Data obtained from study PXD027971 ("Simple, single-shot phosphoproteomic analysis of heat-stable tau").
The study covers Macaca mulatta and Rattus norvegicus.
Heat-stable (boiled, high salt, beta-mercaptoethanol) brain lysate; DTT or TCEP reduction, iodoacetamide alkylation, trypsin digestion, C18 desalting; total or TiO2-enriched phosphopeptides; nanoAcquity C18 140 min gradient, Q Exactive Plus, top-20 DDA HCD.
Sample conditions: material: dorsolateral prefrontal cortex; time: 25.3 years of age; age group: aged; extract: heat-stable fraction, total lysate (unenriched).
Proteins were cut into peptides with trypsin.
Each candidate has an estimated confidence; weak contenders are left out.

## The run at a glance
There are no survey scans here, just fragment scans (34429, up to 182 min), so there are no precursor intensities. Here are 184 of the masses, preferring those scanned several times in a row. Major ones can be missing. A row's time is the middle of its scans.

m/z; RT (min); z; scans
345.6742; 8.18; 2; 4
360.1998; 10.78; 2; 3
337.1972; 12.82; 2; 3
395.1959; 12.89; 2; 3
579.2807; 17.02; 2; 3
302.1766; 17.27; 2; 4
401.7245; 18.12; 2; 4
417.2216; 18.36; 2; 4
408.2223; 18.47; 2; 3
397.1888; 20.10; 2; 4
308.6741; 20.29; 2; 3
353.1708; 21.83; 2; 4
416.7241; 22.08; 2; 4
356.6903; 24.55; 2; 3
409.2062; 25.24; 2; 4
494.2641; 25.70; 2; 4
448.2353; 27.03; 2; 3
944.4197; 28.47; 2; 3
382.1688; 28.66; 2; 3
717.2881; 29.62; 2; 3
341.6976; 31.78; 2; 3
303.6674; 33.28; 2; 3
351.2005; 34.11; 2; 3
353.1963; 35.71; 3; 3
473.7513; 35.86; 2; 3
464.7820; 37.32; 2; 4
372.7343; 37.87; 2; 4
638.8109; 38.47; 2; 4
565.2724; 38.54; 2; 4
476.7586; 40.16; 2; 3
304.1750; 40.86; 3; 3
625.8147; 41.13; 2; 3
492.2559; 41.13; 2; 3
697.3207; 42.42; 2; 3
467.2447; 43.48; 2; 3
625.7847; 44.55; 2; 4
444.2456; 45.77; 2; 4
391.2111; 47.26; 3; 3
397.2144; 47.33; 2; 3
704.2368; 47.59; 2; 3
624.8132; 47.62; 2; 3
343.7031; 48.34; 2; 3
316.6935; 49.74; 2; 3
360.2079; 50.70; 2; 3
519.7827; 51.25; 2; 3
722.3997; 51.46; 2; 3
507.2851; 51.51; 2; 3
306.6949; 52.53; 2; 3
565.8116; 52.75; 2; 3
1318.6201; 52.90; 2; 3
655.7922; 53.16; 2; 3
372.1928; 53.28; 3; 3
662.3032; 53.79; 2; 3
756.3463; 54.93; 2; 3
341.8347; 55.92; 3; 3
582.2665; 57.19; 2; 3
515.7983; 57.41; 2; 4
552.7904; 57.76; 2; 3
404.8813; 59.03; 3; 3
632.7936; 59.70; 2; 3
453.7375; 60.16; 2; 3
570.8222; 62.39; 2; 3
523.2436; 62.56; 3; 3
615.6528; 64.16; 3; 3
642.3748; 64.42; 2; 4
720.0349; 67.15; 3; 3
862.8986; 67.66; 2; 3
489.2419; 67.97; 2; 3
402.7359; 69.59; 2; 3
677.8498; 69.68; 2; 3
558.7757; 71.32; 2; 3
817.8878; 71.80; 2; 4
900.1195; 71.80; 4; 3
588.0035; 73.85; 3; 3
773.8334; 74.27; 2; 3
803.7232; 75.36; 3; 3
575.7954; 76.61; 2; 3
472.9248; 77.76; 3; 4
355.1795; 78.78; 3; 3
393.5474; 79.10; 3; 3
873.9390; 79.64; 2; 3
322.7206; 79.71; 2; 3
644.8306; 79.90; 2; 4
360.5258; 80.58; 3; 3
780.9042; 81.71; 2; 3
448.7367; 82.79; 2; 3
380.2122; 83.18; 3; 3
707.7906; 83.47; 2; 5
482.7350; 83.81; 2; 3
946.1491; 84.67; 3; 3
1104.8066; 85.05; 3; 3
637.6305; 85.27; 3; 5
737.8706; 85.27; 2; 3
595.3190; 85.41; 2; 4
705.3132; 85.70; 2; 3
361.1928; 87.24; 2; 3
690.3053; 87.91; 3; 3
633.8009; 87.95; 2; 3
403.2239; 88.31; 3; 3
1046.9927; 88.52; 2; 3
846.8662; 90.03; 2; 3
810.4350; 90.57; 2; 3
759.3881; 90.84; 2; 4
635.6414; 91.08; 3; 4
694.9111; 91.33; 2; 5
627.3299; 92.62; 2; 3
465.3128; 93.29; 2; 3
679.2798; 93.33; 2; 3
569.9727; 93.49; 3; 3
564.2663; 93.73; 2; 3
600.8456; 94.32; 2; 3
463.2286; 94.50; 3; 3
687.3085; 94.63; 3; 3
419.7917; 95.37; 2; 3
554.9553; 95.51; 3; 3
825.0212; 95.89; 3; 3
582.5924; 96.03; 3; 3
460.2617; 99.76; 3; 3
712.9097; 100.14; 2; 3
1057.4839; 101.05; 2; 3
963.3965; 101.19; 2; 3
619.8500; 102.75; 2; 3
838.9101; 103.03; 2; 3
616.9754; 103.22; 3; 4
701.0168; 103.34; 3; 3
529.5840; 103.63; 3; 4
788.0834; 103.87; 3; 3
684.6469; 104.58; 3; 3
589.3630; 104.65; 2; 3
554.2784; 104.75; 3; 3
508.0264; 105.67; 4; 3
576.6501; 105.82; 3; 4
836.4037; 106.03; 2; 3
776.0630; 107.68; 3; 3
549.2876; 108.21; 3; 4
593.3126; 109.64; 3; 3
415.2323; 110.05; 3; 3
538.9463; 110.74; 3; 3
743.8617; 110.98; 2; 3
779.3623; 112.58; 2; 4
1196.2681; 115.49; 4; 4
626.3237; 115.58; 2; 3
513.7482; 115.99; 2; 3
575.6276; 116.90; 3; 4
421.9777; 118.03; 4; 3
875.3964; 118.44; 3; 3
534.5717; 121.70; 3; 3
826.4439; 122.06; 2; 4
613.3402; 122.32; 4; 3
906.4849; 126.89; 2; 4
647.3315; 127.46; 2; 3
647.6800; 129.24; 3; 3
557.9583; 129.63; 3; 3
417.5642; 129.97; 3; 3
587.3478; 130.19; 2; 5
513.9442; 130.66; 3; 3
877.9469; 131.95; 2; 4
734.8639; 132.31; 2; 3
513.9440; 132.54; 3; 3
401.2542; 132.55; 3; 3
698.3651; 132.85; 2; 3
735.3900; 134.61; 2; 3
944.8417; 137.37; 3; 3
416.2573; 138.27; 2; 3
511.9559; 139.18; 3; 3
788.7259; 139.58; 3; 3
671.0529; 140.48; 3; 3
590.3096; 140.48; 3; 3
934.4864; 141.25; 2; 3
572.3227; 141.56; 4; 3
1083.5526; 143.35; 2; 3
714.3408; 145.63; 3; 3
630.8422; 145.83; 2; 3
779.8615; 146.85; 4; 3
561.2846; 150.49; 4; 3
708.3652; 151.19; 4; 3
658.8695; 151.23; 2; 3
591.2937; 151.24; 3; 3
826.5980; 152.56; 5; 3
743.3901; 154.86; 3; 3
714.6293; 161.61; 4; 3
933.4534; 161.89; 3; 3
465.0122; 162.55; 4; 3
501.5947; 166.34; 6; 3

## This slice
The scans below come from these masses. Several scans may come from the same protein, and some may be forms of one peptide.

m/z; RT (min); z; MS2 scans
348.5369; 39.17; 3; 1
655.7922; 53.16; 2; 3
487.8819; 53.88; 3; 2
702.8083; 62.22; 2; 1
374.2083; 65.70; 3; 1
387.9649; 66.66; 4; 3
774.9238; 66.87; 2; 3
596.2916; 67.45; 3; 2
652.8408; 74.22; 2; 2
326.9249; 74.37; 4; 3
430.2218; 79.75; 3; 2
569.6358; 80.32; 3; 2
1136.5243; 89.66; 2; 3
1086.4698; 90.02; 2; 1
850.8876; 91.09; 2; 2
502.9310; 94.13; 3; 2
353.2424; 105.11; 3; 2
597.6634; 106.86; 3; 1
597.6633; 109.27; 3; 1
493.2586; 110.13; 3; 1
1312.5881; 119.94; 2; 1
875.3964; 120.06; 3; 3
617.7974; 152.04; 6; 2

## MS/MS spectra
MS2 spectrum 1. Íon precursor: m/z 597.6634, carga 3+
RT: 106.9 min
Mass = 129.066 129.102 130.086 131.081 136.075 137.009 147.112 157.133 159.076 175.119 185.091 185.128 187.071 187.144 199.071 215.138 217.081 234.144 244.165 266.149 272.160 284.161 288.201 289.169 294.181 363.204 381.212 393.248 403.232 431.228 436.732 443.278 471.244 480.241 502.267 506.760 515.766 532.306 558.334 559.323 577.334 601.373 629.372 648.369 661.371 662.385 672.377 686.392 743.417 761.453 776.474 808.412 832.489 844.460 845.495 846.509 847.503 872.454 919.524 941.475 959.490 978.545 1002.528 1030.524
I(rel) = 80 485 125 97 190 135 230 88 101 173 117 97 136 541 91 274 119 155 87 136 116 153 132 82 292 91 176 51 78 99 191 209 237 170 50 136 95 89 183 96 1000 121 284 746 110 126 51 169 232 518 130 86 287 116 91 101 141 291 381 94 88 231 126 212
Possible sequences: {"RKTTAAGGESALAPSVFK": "confident"}
Assigned peaks:
* 129.066 = int(AG)
* 129.102 = y1-18
* 130.086 = y1-17
* 131.081 = int(SA-28)
* 147.112 = y1
* 157.133 = int(AL-28)
* 159.076 = int(SA)
* 185.091 = int(PS)
* 185.128 = int(AL)
* 187.071 = int(GE)
* 199.071 = int(ES-18)
* 217.081 = int(ES)
* 266.149 = int(PSV-18)
* 272.160 = int(SAL)
* 284.161 = int(PSV)
* 289.169 = y5^2+
* 294.181 = y2
* 363.204 = b8-18^2+
* 393.248 = y3
* 431.228 = int(PSVF)
* 436.732 = b9^2+
* 471.244 = b10-18^2+
* 506.760 = b11-18^2+
* 515.766 = b11^2+
* 558.334 = b5
* 559.323 = y5-18
* 577.334 = y5
* 601.373 = a6
* 629.372 = b6
* 648.369 = y6
* 686.392 = b7
* 743.417 = b8
* 761.453 = y7
* 832.489 = y8
* 844.460 = a9
* 872.454 = b9
* 919.524 = y9
* 941.475 = b10-18
* 959.490 = b10
* 1002.528 = a11
* 1030.524 = b11

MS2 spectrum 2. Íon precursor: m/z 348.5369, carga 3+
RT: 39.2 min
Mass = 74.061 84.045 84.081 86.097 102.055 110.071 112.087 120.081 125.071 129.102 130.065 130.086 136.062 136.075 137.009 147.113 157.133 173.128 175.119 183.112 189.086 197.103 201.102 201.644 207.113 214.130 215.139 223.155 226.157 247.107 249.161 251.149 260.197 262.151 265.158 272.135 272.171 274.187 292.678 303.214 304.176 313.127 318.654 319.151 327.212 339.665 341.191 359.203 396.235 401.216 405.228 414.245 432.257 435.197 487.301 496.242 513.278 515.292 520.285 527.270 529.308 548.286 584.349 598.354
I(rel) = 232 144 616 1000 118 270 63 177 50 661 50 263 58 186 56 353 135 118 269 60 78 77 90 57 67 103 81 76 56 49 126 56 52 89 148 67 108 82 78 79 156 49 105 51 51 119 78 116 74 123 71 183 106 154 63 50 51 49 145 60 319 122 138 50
Possible sequences: {"GRISTPERK": "confident"}
Assigned peaks:
* 74.061 = y1^2+
* 84.045 = Imm-E-18
* 84.081 = Imm-K-17
* 86.097 = Imm-L/I
* 102.055 = Imm-E
* 112.087 = Imm-R-17
* 129.102 = y1-18
* 130.086 = y1-17
* 147.113 = y1
* 197.103 = b2-17
* 214.130 = b2
* 265.158 = y4^2+
* 303.214 = y2
* 327.212 = b3
* 396.235 = b4-18
* 414.245 = b4
* 432.257 = y3
* 487.301 = a5
* 515.292 = b5
* 529.308 = y4

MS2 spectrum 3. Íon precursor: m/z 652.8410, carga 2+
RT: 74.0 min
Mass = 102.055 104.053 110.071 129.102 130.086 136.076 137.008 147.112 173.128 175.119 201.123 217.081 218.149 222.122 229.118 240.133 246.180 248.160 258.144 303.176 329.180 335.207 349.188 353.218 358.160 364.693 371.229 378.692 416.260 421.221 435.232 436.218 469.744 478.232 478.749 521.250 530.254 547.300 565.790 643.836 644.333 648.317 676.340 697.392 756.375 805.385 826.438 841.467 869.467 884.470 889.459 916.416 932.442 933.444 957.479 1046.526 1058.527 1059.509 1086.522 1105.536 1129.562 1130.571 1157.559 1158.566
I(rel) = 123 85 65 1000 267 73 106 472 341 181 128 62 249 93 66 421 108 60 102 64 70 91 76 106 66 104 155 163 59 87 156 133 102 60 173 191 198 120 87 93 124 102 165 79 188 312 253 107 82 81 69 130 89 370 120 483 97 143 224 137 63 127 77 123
Possible sequences: {"YTRPTHLSCVK": "fairly confident"}
Assigned peaks:
* 110.071 = Imm-H
* 129.102 = y1-18
* 130.086 = y1-17
* 136.076 = Imm-Y
* 147.112 = y1
* 246.180 = y2
* 349.188 = y3
* 378.692 = b6^2+
* 421.221 = b3
* 435.232 = b7^2+
* 436.218 = y4
* 469.744 = b8-18^2+
* 478.749 = b8^2+
* 521.250 = b9-18^2+
* 530.254 = b9^2+
* 643.836 = precursor-18^2+
* 644.333 = precursor-17^2+
* 756.375 = b6
* 841.467 = a7
* 869.467 = b7
* 884.470 = y8
* 1059.509 = b9
* 1130.571 = a10
* 1158.566 = b10
Another precursor seems to contribute: EKLQEEMLQR, 2+, precursor 652.34. Ions: y1 175.119, b2 258.144, y2 303.176, b3 371.229, y3 416.260, y4 547.300, y5 676.340, y6 805.385, y7 933.444, y8 1046.526

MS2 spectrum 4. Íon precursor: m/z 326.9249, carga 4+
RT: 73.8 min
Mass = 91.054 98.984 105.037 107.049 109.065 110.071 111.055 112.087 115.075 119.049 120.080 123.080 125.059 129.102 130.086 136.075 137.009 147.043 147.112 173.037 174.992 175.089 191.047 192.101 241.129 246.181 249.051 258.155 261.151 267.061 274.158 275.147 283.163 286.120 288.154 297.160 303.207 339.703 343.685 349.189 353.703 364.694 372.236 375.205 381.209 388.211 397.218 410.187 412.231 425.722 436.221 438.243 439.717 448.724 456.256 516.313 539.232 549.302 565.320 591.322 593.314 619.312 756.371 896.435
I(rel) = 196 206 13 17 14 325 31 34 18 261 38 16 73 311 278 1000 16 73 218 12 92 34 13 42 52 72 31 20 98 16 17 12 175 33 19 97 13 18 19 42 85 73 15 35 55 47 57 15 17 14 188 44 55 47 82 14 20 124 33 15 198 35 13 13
The same neutral mass as scan 3, at another charge and at about the same time. Shared peaks include scan 3's b6, y1, y2, y3 and y4.
Possible sequences: {"YTRPTHLSCVK": "confident"}
Assigned peaks:
* 110.071 = Imm-H
* 112.087 = Imm-R-17
* 129.102 = y1-18
* 130.086 = y1-17
* 136.075 = Imm-Y
* 147.112 = y1
* 173.037 = int(SC-18)
* 191.047 = int(SC)
* 246.181 = y2
* 258.155 = int(TR)
* 343.685 = y6^2+
* 349.189 = y3
* 381.209 = y10^3+
* 436.221 = y4
* 456.256 = int(TRPT)
* 549.302 = y5
* 591.322 = a5
* 619.312 = b5
* 756.371 = b6

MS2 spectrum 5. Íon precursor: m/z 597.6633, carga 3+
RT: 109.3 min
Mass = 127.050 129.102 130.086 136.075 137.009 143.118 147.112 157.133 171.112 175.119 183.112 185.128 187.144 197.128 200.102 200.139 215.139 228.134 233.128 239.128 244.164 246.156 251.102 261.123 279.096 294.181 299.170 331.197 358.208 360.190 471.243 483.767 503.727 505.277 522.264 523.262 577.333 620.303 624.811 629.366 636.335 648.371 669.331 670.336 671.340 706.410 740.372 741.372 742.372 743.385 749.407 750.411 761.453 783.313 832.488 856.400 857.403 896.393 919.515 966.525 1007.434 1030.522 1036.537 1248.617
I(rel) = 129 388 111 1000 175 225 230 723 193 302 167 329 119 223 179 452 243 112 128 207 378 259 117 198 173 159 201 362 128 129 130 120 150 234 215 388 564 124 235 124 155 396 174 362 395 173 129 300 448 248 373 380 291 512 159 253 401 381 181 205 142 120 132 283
Same precursor as scan 1, but 2 min later. Shared peaks include that scan's b11, y1, y2, y5, y6, y7, y8 and y9.
Possible sequences: {"RKTTAAGGESALAPSVFK": "confident"}
Assigned peaks:
* 129.102 = y1-18
* 130.086 = y1-17
* 147.112 = y1
* 197.128 = y3^2+
* 294.181 = y2
* 471.243 = b10-18^2+
* 577.333 = y5
* 629.366 = b6
* 648.371 = y6
* 749.407 = b16^2+
* 761.453 = y7
* 832.488 = y8
* 919.515 = y9
* 1030.522 = b11

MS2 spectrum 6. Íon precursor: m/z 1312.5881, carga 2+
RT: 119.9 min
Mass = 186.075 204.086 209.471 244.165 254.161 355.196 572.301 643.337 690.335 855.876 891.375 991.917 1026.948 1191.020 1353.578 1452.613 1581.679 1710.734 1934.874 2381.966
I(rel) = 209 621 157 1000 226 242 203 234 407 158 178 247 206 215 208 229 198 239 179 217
Possible sequences: {"RPSPHDEEEFEVEEAAEAQAEPK": "fairly confident"}
Assigned peaks:
* 244.165 = y2
* 254.161 = b2
* 355.196 = y3-18
* 572.301 = y5
* 643.337 = y6
* 690.335 = b6
* 855.876 = b14^2+
* 891.375 = b15^2+
* 1026.948 = b18^2+
* 1191.020 = b21^2+
* 1353.578 = b11
* 1452.613 = b12
* 1581.679 = b13
* 1710.734 = b14
* 1934.874 = y17

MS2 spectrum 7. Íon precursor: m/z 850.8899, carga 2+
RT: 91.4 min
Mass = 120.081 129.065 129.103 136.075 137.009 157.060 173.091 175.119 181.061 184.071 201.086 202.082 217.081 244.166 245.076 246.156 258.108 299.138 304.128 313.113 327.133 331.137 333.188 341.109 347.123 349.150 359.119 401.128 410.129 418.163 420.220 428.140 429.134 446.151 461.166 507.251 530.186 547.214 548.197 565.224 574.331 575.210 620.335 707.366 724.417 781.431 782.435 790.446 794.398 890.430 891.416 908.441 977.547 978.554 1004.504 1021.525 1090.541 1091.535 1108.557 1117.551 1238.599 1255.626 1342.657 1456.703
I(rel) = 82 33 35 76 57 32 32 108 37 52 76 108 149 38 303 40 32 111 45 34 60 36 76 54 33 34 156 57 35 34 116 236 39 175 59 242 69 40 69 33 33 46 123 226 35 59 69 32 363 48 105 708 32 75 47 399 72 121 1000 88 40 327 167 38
Possible sequences: {"DENSFSLNSSLSSSAR": "confident"}
Assigned peaks:
* 120.081 = Imm-F
* 175.119 = y1
* 184.071 = int(NS-18)
* 202.082 = int(NS)
* 217.081 = a2
* 245.076 = b2
* 246.156 = y2
* 331.137 = int(NSF-18)
* 333.188 = y3
* 341.109 = b3-18
* 349.150 = int(NSF)
* 359.119 = b3
* 420.220 = y4
* 428.140 = b4-18
* 446.151 = b4
* 507.251 = y5
* 575.210 = b5-18
* 620.335 = y6
* 707.366 = y7
* 794.398 = y8
* 890.430 = y9-18
* 891.416 = y9-17
* 908.441 = y9
* 1004.504 = y10-17
* 1021.525 = y10
* 1090.541 = y11-18
* 1091.535 = y11-17
* 1108.557 = y11
* 1238.599 = y12-17
* 1255.626 = y12
* 1342.657 = y13
* 1456.703 = y14

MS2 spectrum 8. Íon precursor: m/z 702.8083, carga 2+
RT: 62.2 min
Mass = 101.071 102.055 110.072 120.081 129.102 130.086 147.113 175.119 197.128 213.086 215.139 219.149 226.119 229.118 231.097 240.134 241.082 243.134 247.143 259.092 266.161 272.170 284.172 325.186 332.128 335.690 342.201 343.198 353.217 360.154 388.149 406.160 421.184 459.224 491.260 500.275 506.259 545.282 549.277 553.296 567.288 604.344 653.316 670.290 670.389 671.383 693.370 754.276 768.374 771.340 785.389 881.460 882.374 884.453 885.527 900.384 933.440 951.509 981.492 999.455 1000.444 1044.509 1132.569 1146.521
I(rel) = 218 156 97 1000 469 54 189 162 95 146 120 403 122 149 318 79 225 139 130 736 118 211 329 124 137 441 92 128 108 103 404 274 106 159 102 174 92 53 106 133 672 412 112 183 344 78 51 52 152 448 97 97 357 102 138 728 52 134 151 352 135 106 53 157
Possible sequences: {"EEFVETCPGEHK": "confident"}
Assigned peaks:
* 102.055 = a1
* 110.072 = Imm-H
* 120.081 = Imm-F
* 129.102 = y1-18
* 130.086 = y1-17
* 147.113 = y1
* 219.149 = int(FV-28)
* 229.118 = int(VE)
* 231.097 = a2
* 241.082 = b2-18
* 247.143 = int(FV)
* 259.092 = b2
* 266.161 = y2-18
* 284.172 = y2
* 388.149 = b3-18
* 406.160 = b3
* 421.184 = int(PGEH)
* 549.277 = y5-18
* 567.288 = y5
* 670.290 = y6
* 771.340 = y7
* 882.374 = y8-18
* 900.384 = y8
* 999.455 = y9
* 1146.521 = y10

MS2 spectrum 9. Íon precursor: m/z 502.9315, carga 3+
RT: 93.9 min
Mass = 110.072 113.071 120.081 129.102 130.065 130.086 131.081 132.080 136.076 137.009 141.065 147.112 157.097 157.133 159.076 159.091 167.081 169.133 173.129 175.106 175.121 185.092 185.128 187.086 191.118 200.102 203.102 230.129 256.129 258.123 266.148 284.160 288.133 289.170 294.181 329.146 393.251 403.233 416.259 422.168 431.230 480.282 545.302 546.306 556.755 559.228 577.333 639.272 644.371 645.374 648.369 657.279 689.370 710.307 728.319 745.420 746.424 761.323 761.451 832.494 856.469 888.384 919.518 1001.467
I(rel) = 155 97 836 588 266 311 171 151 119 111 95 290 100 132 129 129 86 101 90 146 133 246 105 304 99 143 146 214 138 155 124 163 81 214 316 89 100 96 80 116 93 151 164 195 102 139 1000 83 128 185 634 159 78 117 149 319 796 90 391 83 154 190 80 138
Against scan 5, the neutral mass is about 284.20 Da lighter. Shared peaks include that scan's y1, y2, y5, y6, y7, y8 and y9.
Possible sequences: {"TTAAGGESALAPSVFK": "confident"}
Assigned peaks:
* 120.081 = Imm-F
* 129.102 = y1-18
* 130.086 = y1-17
* 131.081 = int(SA-28)
* 141.065 = int(SA-18)
* 147.112 = y1
* 157.133 = int(AL-28)
* 159.076 = int(SA)
* 175.106 = a2
* 185.092 = b2-18
* 185.128 = int(AL)
* 200.102 = int(AAG)
* 203.102 = b2
* 256.129 = b3-18
* 266.148 = int(PSV-18)
* 284.160 = int(PSV)
* 289.170 = y5^2+
* 294.181 = y2
* 393.251 = y3
* 431.230 = int(PSVF)
* 480.282 = y4
* 577.333 = y5
* 648.369 = y6
* 657.279 = b8-18
* 728.319 = b9-18
* 761.451 = y7
* 832.494 = y8
* 919.518 = y9
Another precursor seems to contribute: AWTVEQLR, 2+, precursor 501.77. Ions: b2 258.123, y3 416.259, y4 545.302, y5 644.371, y6 745.420

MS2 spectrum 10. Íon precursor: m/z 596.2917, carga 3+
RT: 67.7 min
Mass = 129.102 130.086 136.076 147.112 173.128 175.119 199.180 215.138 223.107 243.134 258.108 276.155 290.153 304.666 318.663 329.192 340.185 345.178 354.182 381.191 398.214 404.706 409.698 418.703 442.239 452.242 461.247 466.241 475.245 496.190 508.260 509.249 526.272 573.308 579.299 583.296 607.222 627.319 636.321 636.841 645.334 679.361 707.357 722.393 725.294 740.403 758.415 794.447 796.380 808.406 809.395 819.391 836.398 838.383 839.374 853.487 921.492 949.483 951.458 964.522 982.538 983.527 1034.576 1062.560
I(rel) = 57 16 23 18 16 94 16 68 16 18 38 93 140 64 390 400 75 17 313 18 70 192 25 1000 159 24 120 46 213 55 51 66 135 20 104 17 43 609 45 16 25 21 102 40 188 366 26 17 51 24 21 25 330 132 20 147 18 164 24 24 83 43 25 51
Possible sequences: {"ARVDHGAEIITQS(ph)PGR": "confident"}
Assigned peaks:
* 175.119 = y1
* 215.138 = int(IT)
* 243.134 = int(EI)
* 258.108 = int(GAE)
* 290.153 = b5^2+
* 318.663 = b6^2+
* 329.192 = y3
* 345.178 = b7-18^2+
* 354.182 = b7^2+
* 398.214 = y4-98
* 409.698 = b8-18^2+
* 418.703 = b8^2+
* 442.239 = b4
* 466.241 = b9-18^2+
* 475.245 = b9^2+
* 496.190 = y4
* 508.260 = int(RVDH)
* 526.272 = y5-98
* 573.308 = b11-18^2+
* 579.299 = b5
* 607.222 = y5-17
* 627.319 = y6-98
* 636.321 = b6
* 679.361 = a7
* 707.357 = b7
* 725.294 = y6
* 740.403 = y7-98
* 808.406 = a8
* 836.398 = b8
* 838.383 = y7
* 853.487 = y8-98
* 921.492 = a9
* 949.483 = b9
* 951.458 = y8
* 982.538 = y9-98
* 1034.576 = a10
* 1062.560 = b10

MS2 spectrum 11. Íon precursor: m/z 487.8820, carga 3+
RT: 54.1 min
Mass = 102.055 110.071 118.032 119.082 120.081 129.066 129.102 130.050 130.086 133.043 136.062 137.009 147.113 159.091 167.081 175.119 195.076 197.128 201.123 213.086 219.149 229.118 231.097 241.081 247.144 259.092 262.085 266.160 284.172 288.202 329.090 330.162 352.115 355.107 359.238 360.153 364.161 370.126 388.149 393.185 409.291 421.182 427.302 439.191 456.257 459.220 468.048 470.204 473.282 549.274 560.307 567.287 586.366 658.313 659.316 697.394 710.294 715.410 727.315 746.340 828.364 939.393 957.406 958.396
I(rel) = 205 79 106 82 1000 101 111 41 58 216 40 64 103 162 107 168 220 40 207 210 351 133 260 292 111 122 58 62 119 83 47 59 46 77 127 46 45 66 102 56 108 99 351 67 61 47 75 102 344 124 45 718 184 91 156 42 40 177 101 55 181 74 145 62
Relative to scan 8, this peptide measures about 57.02 Da heavier. Shared peaks include scan 8's b2, y1, y2 and y5. Shifted by that mass: that scan's y6 to 727.315, y7 to 828.364, y8 to 957.406.
Possible sequences: {"EEFVETC(cam)PGEHK": "confident"}
Assigned peaks:
* 102.055 = a1
* 110.071 = Imm-H
* 120.081 = Imm-F
* 129.102 = y1-18
* 130.086 = y1-17
* 133.043 = Imm-C(cam)
* 147.113 = y1
* 201.123 = int(VE-28)
* 219.149 = int(FV-28)
* 229.118 = int(VE)
* 231.097 = a2
* 241.081 = b2-18
* 247.144 = int(FV)
* 259.092 = b2
* 262.085 = int(TC(cam))
* 266.160 = y2-18
* 284.172 = y2
* 364.161 = y6^2+
* 388.149 = b3-18
* 421.182 = int(PGEH)
* 470.204 = y8-18^2+
* 549.274 = y5-18
* 567.287 = y5
* 710.294 = y6-17
* 727.315 = y6
* 828.364 = y7
* 939.393 = y8-18
* 957.406 = y8

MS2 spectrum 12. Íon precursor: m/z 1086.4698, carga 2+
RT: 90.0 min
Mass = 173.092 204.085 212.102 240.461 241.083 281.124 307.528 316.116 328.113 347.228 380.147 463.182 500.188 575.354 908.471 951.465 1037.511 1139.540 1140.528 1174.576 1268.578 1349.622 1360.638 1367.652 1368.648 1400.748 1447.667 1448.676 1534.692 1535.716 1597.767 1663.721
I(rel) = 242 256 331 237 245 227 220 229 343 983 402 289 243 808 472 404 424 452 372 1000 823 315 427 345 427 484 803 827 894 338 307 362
Possible sequences: {"EESYESSGEHESLTMESLK": "fairly confident"}
Assigned peaks:
* 241.083 = b2-18
* 328.113 = b3-18
* 347.228 = y3
* 380.147 = int(ESY)
* 908.471 = y8
* 1037.511 = y9
* 1174.576 = y10
* 1360.638 = y12
* 1447.667 = y13
* 1448.676 = y13 M+1
* 1534.692 = y14
* 1663.721 = y15

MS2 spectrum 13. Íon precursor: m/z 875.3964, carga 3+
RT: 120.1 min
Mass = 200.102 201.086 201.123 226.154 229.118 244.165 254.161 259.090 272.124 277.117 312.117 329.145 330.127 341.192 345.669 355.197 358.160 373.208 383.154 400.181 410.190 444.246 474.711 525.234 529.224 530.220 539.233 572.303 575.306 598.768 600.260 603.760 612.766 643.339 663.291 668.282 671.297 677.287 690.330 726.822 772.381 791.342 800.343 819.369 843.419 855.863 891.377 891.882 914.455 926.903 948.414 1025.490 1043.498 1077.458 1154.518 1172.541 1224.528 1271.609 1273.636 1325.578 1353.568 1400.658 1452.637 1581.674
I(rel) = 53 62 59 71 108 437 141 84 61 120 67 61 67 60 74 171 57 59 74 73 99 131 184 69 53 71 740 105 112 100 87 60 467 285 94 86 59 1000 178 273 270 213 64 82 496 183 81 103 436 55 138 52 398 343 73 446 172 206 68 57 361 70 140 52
Same neutral mass as scan 6, in a different charge state and at about the same time. Recurring here: scan 6's b11, b12, b13, b14^2+, b15^2+, y2, y5 and y6.
Possible sequences: {"RPSPHDEEEFEVEEAAEAQAEPK": "confident"}
Assigned peaks:
* 200.102 = int(AQ)
* 201.086 = int(EA)
* 201.123 = int(EV-28)
* 226.154 = y2-18
* 229.118 = int(EV)
* 244.165 = y2
* 254.161 = b2
* 259.090 = int(EE)
* 272.124 = int(EAA)
* 277.117 = int(EF)
* 312.117 = int(EEA-18)
* 329.145 = int(EAQ)
* 330.127 = int(EEA)
* 341.192 = b3
* 345.669 = b6^2+
* 355.197 = y3-18
* 358.160 = int(EVE)
* 373.208 = y3
* 400.181 = int(AEAQ)
* 410.190 = b7^2+
* 444.246 = y4
* 474.711 = b8^2+
* 539.233 = b9^2+
* 572.303 = y5
* 575.306 = b5
* 603.760 = b10-18^2+
* 612.766 = b10^2+
* 643.339 = y6
* 668.282 = b11-18^2+
* 677.287 = b11^2+
* 690.330 = b6
* 726.822 = b12^2+
* 772.381 = y7
* 791.342 = b13^2+
* 819.369 = b7
* 843.419 = y8
* 855.863 = b14^2+
* 891.377 = b15^2+
* 891.882 = b15^2+ M+1
* 914.455 = y9
* 926.903 = b16^2+
* 948.414 = b8
* 1025.490 = y10-18
* 1043.498 = y10
* 1077.458 = b9
* 1172.541 = y11
* 1224.528 = b10
* 1271.609 = y12
* 1325.578 = a11
* 1353.568 = b11
* 1400.658 = y13
* 1452.637 = b12
* 1581.674 = b13

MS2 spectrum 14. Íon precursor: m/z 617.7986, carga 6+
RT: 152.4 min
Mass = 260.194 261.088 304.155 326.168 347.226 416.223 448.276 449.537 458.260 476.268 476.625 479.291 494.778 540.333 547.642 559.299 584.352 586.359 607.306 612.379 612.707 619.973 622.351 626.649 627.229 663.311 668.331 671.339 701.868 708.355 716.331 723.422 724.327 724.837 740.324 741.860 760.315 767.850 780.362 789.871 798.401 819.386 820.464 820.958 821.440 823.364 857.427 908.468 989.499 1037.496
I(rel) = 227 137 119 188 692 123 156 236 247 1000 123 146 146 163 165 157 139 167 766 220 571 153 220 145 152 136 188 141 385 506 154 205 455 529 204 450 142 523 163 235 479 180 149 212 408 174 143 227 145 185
Possible sequences: {"VAKPDLVHQEAVDKEESYESSGEHESLTMESLK": "fairly confident"}
Assigned peaks:
* 260.194 = y2
* 261.088 = int(ME)
* 304.155 = y5^2+
* 326.168 = int(PDL)
* 347.226 = y3
* 458.260 = y4-18
* 476.268 = y4
* 494.778 = b9^2+
* 559.299 = b10^2+
* 607.306 = y5
* 701.868 = b13^2+
* 708.355 = y6
* 724.327 = y13^2+
* 767.850 = y14^2+
* 821.440 = y7
* 823.364 = y15-18^2+
* 908.468 = y8

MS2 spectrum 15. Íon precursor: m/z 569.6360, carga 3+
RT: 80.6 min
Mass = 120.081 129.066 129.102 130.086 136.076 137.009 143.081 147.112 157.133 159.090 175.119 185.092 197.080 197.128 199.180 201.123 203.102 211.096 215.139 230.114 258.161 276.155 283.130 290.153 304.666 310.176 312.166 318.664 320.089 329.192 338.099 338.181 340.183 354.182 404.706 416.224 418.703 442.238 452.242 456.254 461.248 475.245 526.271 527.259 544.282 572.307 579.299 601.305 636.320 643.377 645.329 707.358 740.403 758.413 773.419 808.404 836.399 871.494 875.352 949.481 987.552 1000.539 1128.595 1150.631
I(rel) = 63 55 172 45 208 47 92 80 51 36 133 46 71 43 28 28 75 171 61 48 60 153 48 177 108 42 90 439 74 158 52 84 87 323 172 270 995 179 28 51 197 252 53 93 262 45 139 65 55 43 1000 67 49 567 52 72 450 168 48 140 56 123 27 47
Compared with scan 10, the neutral mass is about 79.97 Da lighter. Shared peaks include scan 10's b7, b7^2+, b8, b8^2+, b9, b9^2+, y1 and y3. Moved by the same mass: scan 10's y4 to 416.224, y6 to 645.329, y7 to 758.413, y8 to 871.494.
Possible sequences: {"ARVDHGAEIITQSPGR": "confident"}
Assigned peaks:
* 129.066 = int(GA)
* 175.119 = y1
* 185.092 = int(SP)
* 197.128 = int(IT-18)
* 215.139 = int(IT)
* 230.114 = int(TQ)
* 290.153 = b5^2+
* 312.166 = y3-17
* 318.664 = b6^2+
* 329.192 = y3
* 354.182 = b7^2+
* 416.224 = y4
* 418.703 = b8^2+
* 442.238 = b4
* 475.245 = b9^2+
* 526.271 = y5-18
* 527.259 = y5-17
* 544.282 = y5
* 579.299 = b5
* 636.320 = b6
* 645.329 = y6
* 707.358 = b7
* 740.403 = y7-18
* 758.413 = y7
* 808.404 = a8
* 836.399 = b8
* 871.494 = y8
* 949.481 = b9
* 1000.539 = y9
* 1128.595 = y11

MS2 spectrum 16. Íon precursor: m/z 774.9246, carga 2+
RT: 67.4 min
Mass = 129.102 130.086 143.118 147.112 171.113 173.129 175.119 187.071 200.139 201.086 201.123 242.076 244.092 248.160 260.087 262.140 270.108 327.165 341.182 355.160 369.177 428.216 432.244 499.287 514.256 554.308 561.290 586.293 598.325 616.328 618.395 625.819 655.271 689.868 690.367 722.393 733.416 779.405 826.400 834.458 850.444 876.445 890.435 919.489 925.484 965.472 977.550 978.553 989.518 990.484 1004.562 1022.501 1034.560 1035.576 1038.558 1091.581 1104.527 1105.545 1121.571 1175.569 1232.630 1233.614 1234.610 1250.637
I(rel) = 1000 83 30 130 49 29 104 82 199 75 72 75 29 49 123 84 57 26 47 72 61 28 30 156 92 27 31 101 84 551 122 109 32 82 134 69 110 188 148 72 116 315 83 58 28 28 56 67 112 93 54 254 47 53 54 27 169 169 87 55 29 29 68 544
Possible sequences: {"VAKPDLVHQEAVDK": "confident"}
Assigned peaks:
* 129.102 = y1-18
* 130.086 = y1-17
* 143.118 = a2
* 147.112 = y1
* 171.113 = b2
* 262.140 = y2
* 341.182 = int(KPD)
* 428.216 = int(QEAV)
* 432.244 = y4
* 561.290 = y5
* 625.819 = y11^2+
* 689.868 = y12^2+
* 690.367 = y12^2+ M+1
* 826.400 = y7
* 925.484 = y8
* 1038.558 = y9
* 1232.630 = y11-18
* 1233.614 = y11-17
* 1250.637 = y11
Another precursor seems to contribute: DGSLANNPYPGDVTK, 2+, precursor 774.37. Ions: y2 248.160, b3 260.087, y6 616.328, y8 876.445, y9 990.484, y10 1104.527, y11 1175.569

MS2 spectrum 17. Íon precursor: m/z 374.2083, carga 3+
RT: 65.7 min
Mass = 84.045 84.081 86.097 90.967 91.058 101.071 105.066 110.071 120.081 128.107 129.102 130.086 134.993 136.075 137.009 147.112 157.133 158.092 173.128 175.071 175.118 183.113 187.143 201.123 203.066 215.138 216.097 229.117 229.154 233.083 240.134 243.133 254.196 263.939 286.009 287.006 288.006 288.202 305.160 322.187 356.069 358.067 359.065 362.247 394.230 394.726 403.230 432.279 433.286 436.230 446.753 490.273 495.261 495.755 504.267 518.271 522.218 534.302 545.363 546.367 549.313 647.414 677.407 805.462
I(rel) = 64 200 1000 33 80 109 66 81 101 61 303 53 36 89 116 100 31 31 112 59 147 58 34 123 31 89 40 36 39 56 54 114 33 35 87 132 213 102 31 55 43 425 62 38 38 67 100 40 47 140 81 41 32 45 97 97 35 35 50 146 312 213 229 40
Possible sequences: {"IDSQKLNFR": "confident"}
Assigned peaks:
* 84.045 = Imm-Q-17
* 84.081 = Imm-K-17
* 86.097 = Imm-L/I
* 101.071 = Imm-Q
* 120.081 = Imm-F
* 158.092 = y1-17
* 175.118 = y1
* 201.123 = a2
* 229.117 = b2
* 305.160 = y2-17
* 322.187 = y2
* 394.726 = y6-17^2+
* 436.230 = y3
* 446.753 = y7^2+
* 495.261 = y8-18^2+
* 495.755 = y8-17^2+
* 504.267 = y8^2+
* 549.313 = y4
* 677.407 = y5
* 805.462 = y6

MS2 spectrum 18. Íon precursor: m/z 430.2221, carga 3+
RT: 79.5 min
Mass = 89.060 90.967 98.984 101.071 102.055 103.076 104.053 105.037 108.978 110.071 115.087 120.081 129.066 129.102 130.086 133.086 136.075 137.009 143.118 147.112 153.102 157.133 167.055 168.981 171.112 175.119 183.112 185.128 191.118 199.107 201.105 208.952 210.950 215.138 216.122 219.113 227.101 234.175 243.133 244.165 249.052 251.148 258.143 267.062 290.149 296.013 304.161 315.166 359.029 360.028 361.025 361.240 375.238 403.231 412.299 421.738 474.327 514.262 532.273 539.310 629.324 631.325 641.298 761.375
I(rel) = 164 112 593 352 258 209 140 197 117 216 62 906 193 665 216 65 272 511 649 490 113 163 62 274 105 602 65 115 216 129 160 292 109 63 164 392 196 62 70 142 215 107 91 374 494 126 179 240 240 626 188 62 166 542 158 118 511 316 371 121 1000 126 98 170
Possible sequences: {"FAALEQPEVER": "confident"}
Assigned peaks:
* 101.071 = Imm-Q
* 102.055 = Imm-E
* 120.081 = Imm-F
* 175.119 = y1
* 191.118 = a2
* 219.113 = b2
* 290.149 = b3
* 304.161 = y2
* 315.166 = y5^2+
* 375.238 = a4
* 403.231 = b4
* 514.262 = b5-18
* 532.273 = b5
* 629.324 = y5

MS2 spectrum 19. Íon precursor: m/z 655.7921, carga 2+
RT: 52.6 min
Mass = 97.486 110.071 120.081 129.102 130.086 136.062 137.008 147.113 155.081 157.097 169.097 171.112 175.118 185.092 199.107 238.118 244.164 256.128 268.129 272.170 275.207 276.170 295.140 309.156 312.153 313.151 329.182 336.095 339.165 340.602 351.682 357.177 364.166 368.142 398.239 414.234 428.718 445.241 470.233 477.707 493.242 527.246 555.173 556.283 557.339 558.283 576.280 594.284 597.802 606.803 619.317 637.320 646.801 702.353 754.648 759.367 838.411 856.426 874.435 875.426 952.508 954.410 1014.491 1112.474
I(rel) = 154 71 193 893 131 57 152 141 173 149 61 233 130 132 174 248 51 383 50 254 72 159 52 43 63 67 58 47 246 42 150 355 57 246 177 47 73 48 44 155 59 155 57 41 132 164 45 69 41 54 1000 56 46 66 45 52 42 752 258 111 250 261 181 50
Possible sequences: {"TPGTPGT(ph)PSYPR": "confident"}
Assigned peaks:
* 155.081 = int(PG)
* 157.097 = int(PS-28)
* 171.112 = a2
* 175.118 = y1
* 185.092 = int(PS)
* 199.107 = b2
* 238.118 = b3-18
* 256.128 = b3
* 272.170 = y2
* 313.151 = int(GTPG)
* 329.182 = a4
* 336.095 = int(PGT(ph))
* 339.165 = b4-18
* 351.682 = y6-98^2+
* 357.177 = b4
* 428.718 = y8-98^2+
* 477.707 = y8^2+
* 493.242 = b6-18
* 556.283 = y11-98^2+
* 594.284 = b7-98
* 606.803 = precursor-98^2+
* 619.317 = y5
* 702.353 = y6-98
* 759.367 = y7-98
* 856.426 = y8-98
* 954.410 = y8
* 1014.491 = y10-98
* 1112.474 = y10

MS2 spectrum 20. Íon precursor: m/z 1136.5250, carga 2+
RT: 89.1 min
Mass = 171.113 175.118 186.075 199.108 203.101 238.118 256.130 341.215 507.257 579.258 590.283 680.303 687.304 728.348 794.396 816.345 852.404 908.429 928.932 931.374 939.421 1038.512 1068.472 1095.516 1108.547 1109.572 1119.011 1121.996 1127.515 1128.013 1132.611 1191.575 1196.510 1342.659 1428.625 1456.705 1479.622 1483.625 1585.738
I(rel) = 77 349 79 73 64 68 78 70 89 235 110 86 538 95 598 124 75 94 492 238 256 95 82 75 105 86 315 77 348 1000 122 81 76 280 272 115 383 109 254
Against scan 7, the neutral mass is about 571.27 Da heavier. Recurring here: that scan's y1, y5, y8, y9, y11, y13 and y14. Moved by the same mass: scan 7's b2 to 816.345 (b8 here).
Possible sequences: {"GVSGDRDENSFSLNSSLSSSAR": "fairly confident"}
Assigned peaks:
* 175.118 = y1
* 507.257 = y5
* 687.304 = b7
* 794.396 = y8
* 816.345 = b8
* 908.429 = y9
* 928.932 = y17^2+
* 1108.547 = y11
* 1127.515 = precursor-18^2+
* 1128.013 = precursor-17^2+
* 1342.659 = y13
* 1456.705 = y14
* 1585.738 = y15

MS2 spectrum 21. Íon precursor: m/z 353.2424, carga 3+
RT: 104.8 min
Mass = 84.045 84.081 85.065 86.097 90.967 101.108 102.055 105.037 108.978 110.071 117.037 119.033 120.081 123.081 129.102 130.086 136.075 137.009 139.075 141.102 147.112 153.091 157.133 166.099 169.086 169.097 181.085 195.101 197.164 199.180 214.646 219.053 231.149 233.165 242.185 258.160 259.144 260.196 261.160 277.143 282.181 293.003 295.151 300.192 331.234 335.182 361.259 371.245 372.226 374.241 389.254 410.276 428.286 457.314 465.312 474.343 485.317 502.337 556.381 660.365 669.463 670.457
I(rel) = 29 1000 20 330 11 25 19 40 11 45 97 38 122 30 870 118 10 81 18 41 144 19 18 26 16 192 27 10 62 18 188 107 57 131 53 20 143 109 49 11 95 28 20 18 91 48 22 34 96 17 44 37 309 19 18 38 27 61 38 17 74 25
Possible sequences: {"KFILKPAIK": "confident"}
Assigned peaks:
* 84.081 = Imm-K-17
* 86.097 = Imm-L/I
* 101.108 = a1
* 120.081 = Imm-F
* 129.102 = y1-18
* 130.086 = y1-17
* 147.112 = y1
* 214.646 = y4^2+
* 242.185 = y2-18
* 258.160 = b2-18
* 259.144 = b2-17
* 260.196 = y2
* 282.181 = int(PAI)
* 331.234 = y3
* 361.259 = a3
* 371.245 = b3-18
* 372.226 = b3-17
* 374.241 = int(FIL)
* 389.254 = b3
* 410.276 = y4-18
* 428.286 = y4
* 465.312 = y8^2+
* 474.343 = a4
* 502.337 = b4
* 556.381 = y5
* 669.463 = y6

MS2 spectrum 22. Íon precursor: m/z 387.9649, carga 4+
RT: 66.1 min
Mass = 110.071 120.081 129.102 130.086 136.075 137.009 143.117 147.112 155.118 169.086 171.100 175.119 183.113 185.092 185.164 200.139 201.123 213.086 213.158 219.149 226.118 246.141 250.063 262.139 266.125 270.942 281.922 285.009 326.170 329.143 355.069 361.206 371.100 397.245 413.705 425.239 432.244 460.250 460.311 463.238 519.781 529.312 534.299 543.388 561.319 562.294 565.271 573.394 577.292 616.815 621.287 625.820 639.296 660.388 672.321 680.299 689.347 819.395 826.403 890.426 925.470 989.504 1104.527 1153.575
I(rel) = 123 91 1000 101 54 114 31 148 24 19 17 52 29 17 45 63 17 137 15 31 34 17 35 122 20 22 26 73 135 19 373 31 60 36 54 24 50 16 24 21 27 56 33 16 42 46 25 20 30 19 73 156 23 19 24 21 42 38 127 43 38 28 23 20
The same neutral mass as scan 16, at another charge. Recurring here: that scan's y1, y2, y4, y7, y8 and y11^2+.
Possible sequences: {"VAKPDLVHQEAVDK": "confident"}
Assigned peaks:
* 110.071 = Imm-H
* 129.102 = y1-18
* 130.086 = y1-17
* 143.117 = a2
* 147.112 = y1
* 262.139 = y2
* 326.170 = int(PDL)
* 329.143 = int(QEA)
* 361.206 = y3
* 413.705 = y7^2+
* 425.239 = int(PDLV)
* 432.244 = y4
* 460.250 = y12^3+
* 463.238 = y8^2+
* 519.781 = y9^2+
* 562.294 = int(PDLVH)
* 577.292 = y10^2+
* 616.815 = y11-18^2+
* 625.820 = y11^2+
* 672.321 = y6-17
* 689.347 = y6
* 826.403 = y7
* 925.470 = y8
* 1153.575 = y10

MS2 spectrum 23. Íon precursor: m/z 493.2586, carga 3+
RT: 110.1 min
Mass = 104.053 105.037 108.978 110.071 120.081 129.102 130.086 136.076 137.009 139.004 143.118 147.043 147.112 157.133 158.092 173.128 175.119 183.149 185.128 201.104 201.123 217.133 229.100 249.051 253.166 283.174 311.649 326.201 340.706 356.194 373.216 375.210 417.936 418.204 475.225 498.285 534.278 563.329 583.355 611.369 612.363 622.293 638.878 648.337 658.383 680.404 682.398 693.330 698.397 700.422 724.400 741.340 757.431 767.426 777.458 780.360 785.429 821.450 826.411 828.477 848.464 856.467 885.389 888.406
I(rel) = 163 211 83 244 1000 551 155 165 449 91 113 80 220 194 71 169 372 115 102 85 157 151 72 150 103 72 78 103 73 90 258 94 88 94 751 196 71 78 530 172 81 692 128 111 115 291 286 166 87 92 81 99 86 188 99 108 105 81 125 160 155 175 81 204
Possible sequences: {"LRPMLSSAFGQDR": "confident"}
Assigned peaks:
* 104.053 = Imm-M
* 120.081 = Imm-F
* 158.092 = y1-17
* 173.128 = int(LS-28)
* 175.119 = y1
* 201.104 = int(PM-28)
* 201.123 = int(LS)
* 229.100 = int(PM)
* 253.166 = b2-17
* 311.649 = y5^2+
* 418.204 = y3
* 475.225 = y4
* 498.285 = b4
* 611.369 = b5
* 622.293 = y5
* 693.330 = y6
* 698.397 = b6
* 767.426 = b7-18
* 780.360 = y7
* 785.429 = b7
* 828.477 = a8
* 856.467 = b8

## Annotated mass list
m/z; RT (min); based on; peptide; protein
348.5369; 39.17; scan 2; GRISTPERK; Microtubule-associated protein (G7N8T0)
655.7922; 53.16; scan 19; TPGTPGT(ph)PSYPR; Microtubule-associated protein (G7N8T0)
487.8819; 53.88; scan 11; EEFVETC(cam)PGEHK; Microtubule-associated protein (G7N8T0)
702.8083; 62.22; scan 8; EEFVETCPGEHK; Microtubule-associated protein (G7N8T0)
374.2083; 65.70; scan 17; IDSQKLNFR; Microtubule-associated protein (G7N8T0)
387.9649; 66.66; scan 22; VAKPDLVHQEAVDK; Microtubule-associated protein (G7N8T0)
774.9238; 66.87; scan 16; VAKPDLVHQEAVDK; Microtubule-associated protein (G7N8T0)
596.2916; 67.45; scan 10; ARVDHGAEIITQS(ph)PGR; Microtubule-associated protein (G7N8T0)
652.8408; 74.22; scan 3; YTRPTHLSCVK; Microtubule-associated protein (G7N8T0)
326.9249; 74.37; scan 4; YTRPTHLSCVK; Microtubule-associated protein (G7N8T0)
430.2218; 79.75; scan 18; FAALEQPEVER; Microtubule-associated protein (G7N8T0)
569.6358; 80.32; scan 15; ARVDHGAEIITQSPGR; Microtubule-associated protein (G7N8T0)
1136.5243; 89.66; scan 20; GVSGDRDENSFSLNSSLSSSAR; Microtubule-associated protein (G7N8T0)
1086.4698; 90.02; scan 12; EESYESSGEHESLTMESLK; Microtubule-associated protein (G7N8T0)
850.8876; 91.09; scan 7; DENSFSLNSSLSSSAR; Microtubule-associated protein (G7N8T0)
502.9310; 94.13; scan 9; TTAAGGESALAPSVFK; Microtubule-associated protein (G7N8T0)
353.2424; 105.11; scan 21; KFILKPAIK; Microtubule-associated protein (G7N8T0)
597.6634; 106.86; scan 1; RKTTAAGGESALAPSVFK; Microtubule-associated protein (G7N8T0)
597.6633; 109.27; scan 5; RKTTAAGGESALAPSVFK; Microtubule-associated protein (G7N8T0)
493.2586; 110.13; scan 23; LRPMLSSAFGQDR; CABP1
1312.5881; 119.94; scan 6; RPSPHDEEEFEVEEAAEAQAEPK; Microtubule-associated protein (G7N8T0)
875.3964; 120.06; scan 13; RPSPHDEEEFEVEEAAEAQAEPK; Microtubule-associated protein (G7N8T0)
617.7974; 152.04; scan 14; VAKPDLVHQEAVDKEESYESSGEHESLTMESLK; Microtubule-associated protein (G7N8T0)

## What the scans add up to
- Scans 1, 2, 3, 4, 5, 6, 7, 8, 9, 10, 11, 12, 13, 14, 15, 16, 17, 18, 19, 20, 21 and 22: 16 peptides of Microtubule-associated protein (EGK_04746, G7N8T0). These scans cover residues 1114-1146, 1267-1278, 1311-1344, 1436-1444, 1484-1521, 1553-1574, 1613-1624, 1757-1765 and 1770-1785 of its 1827 residues.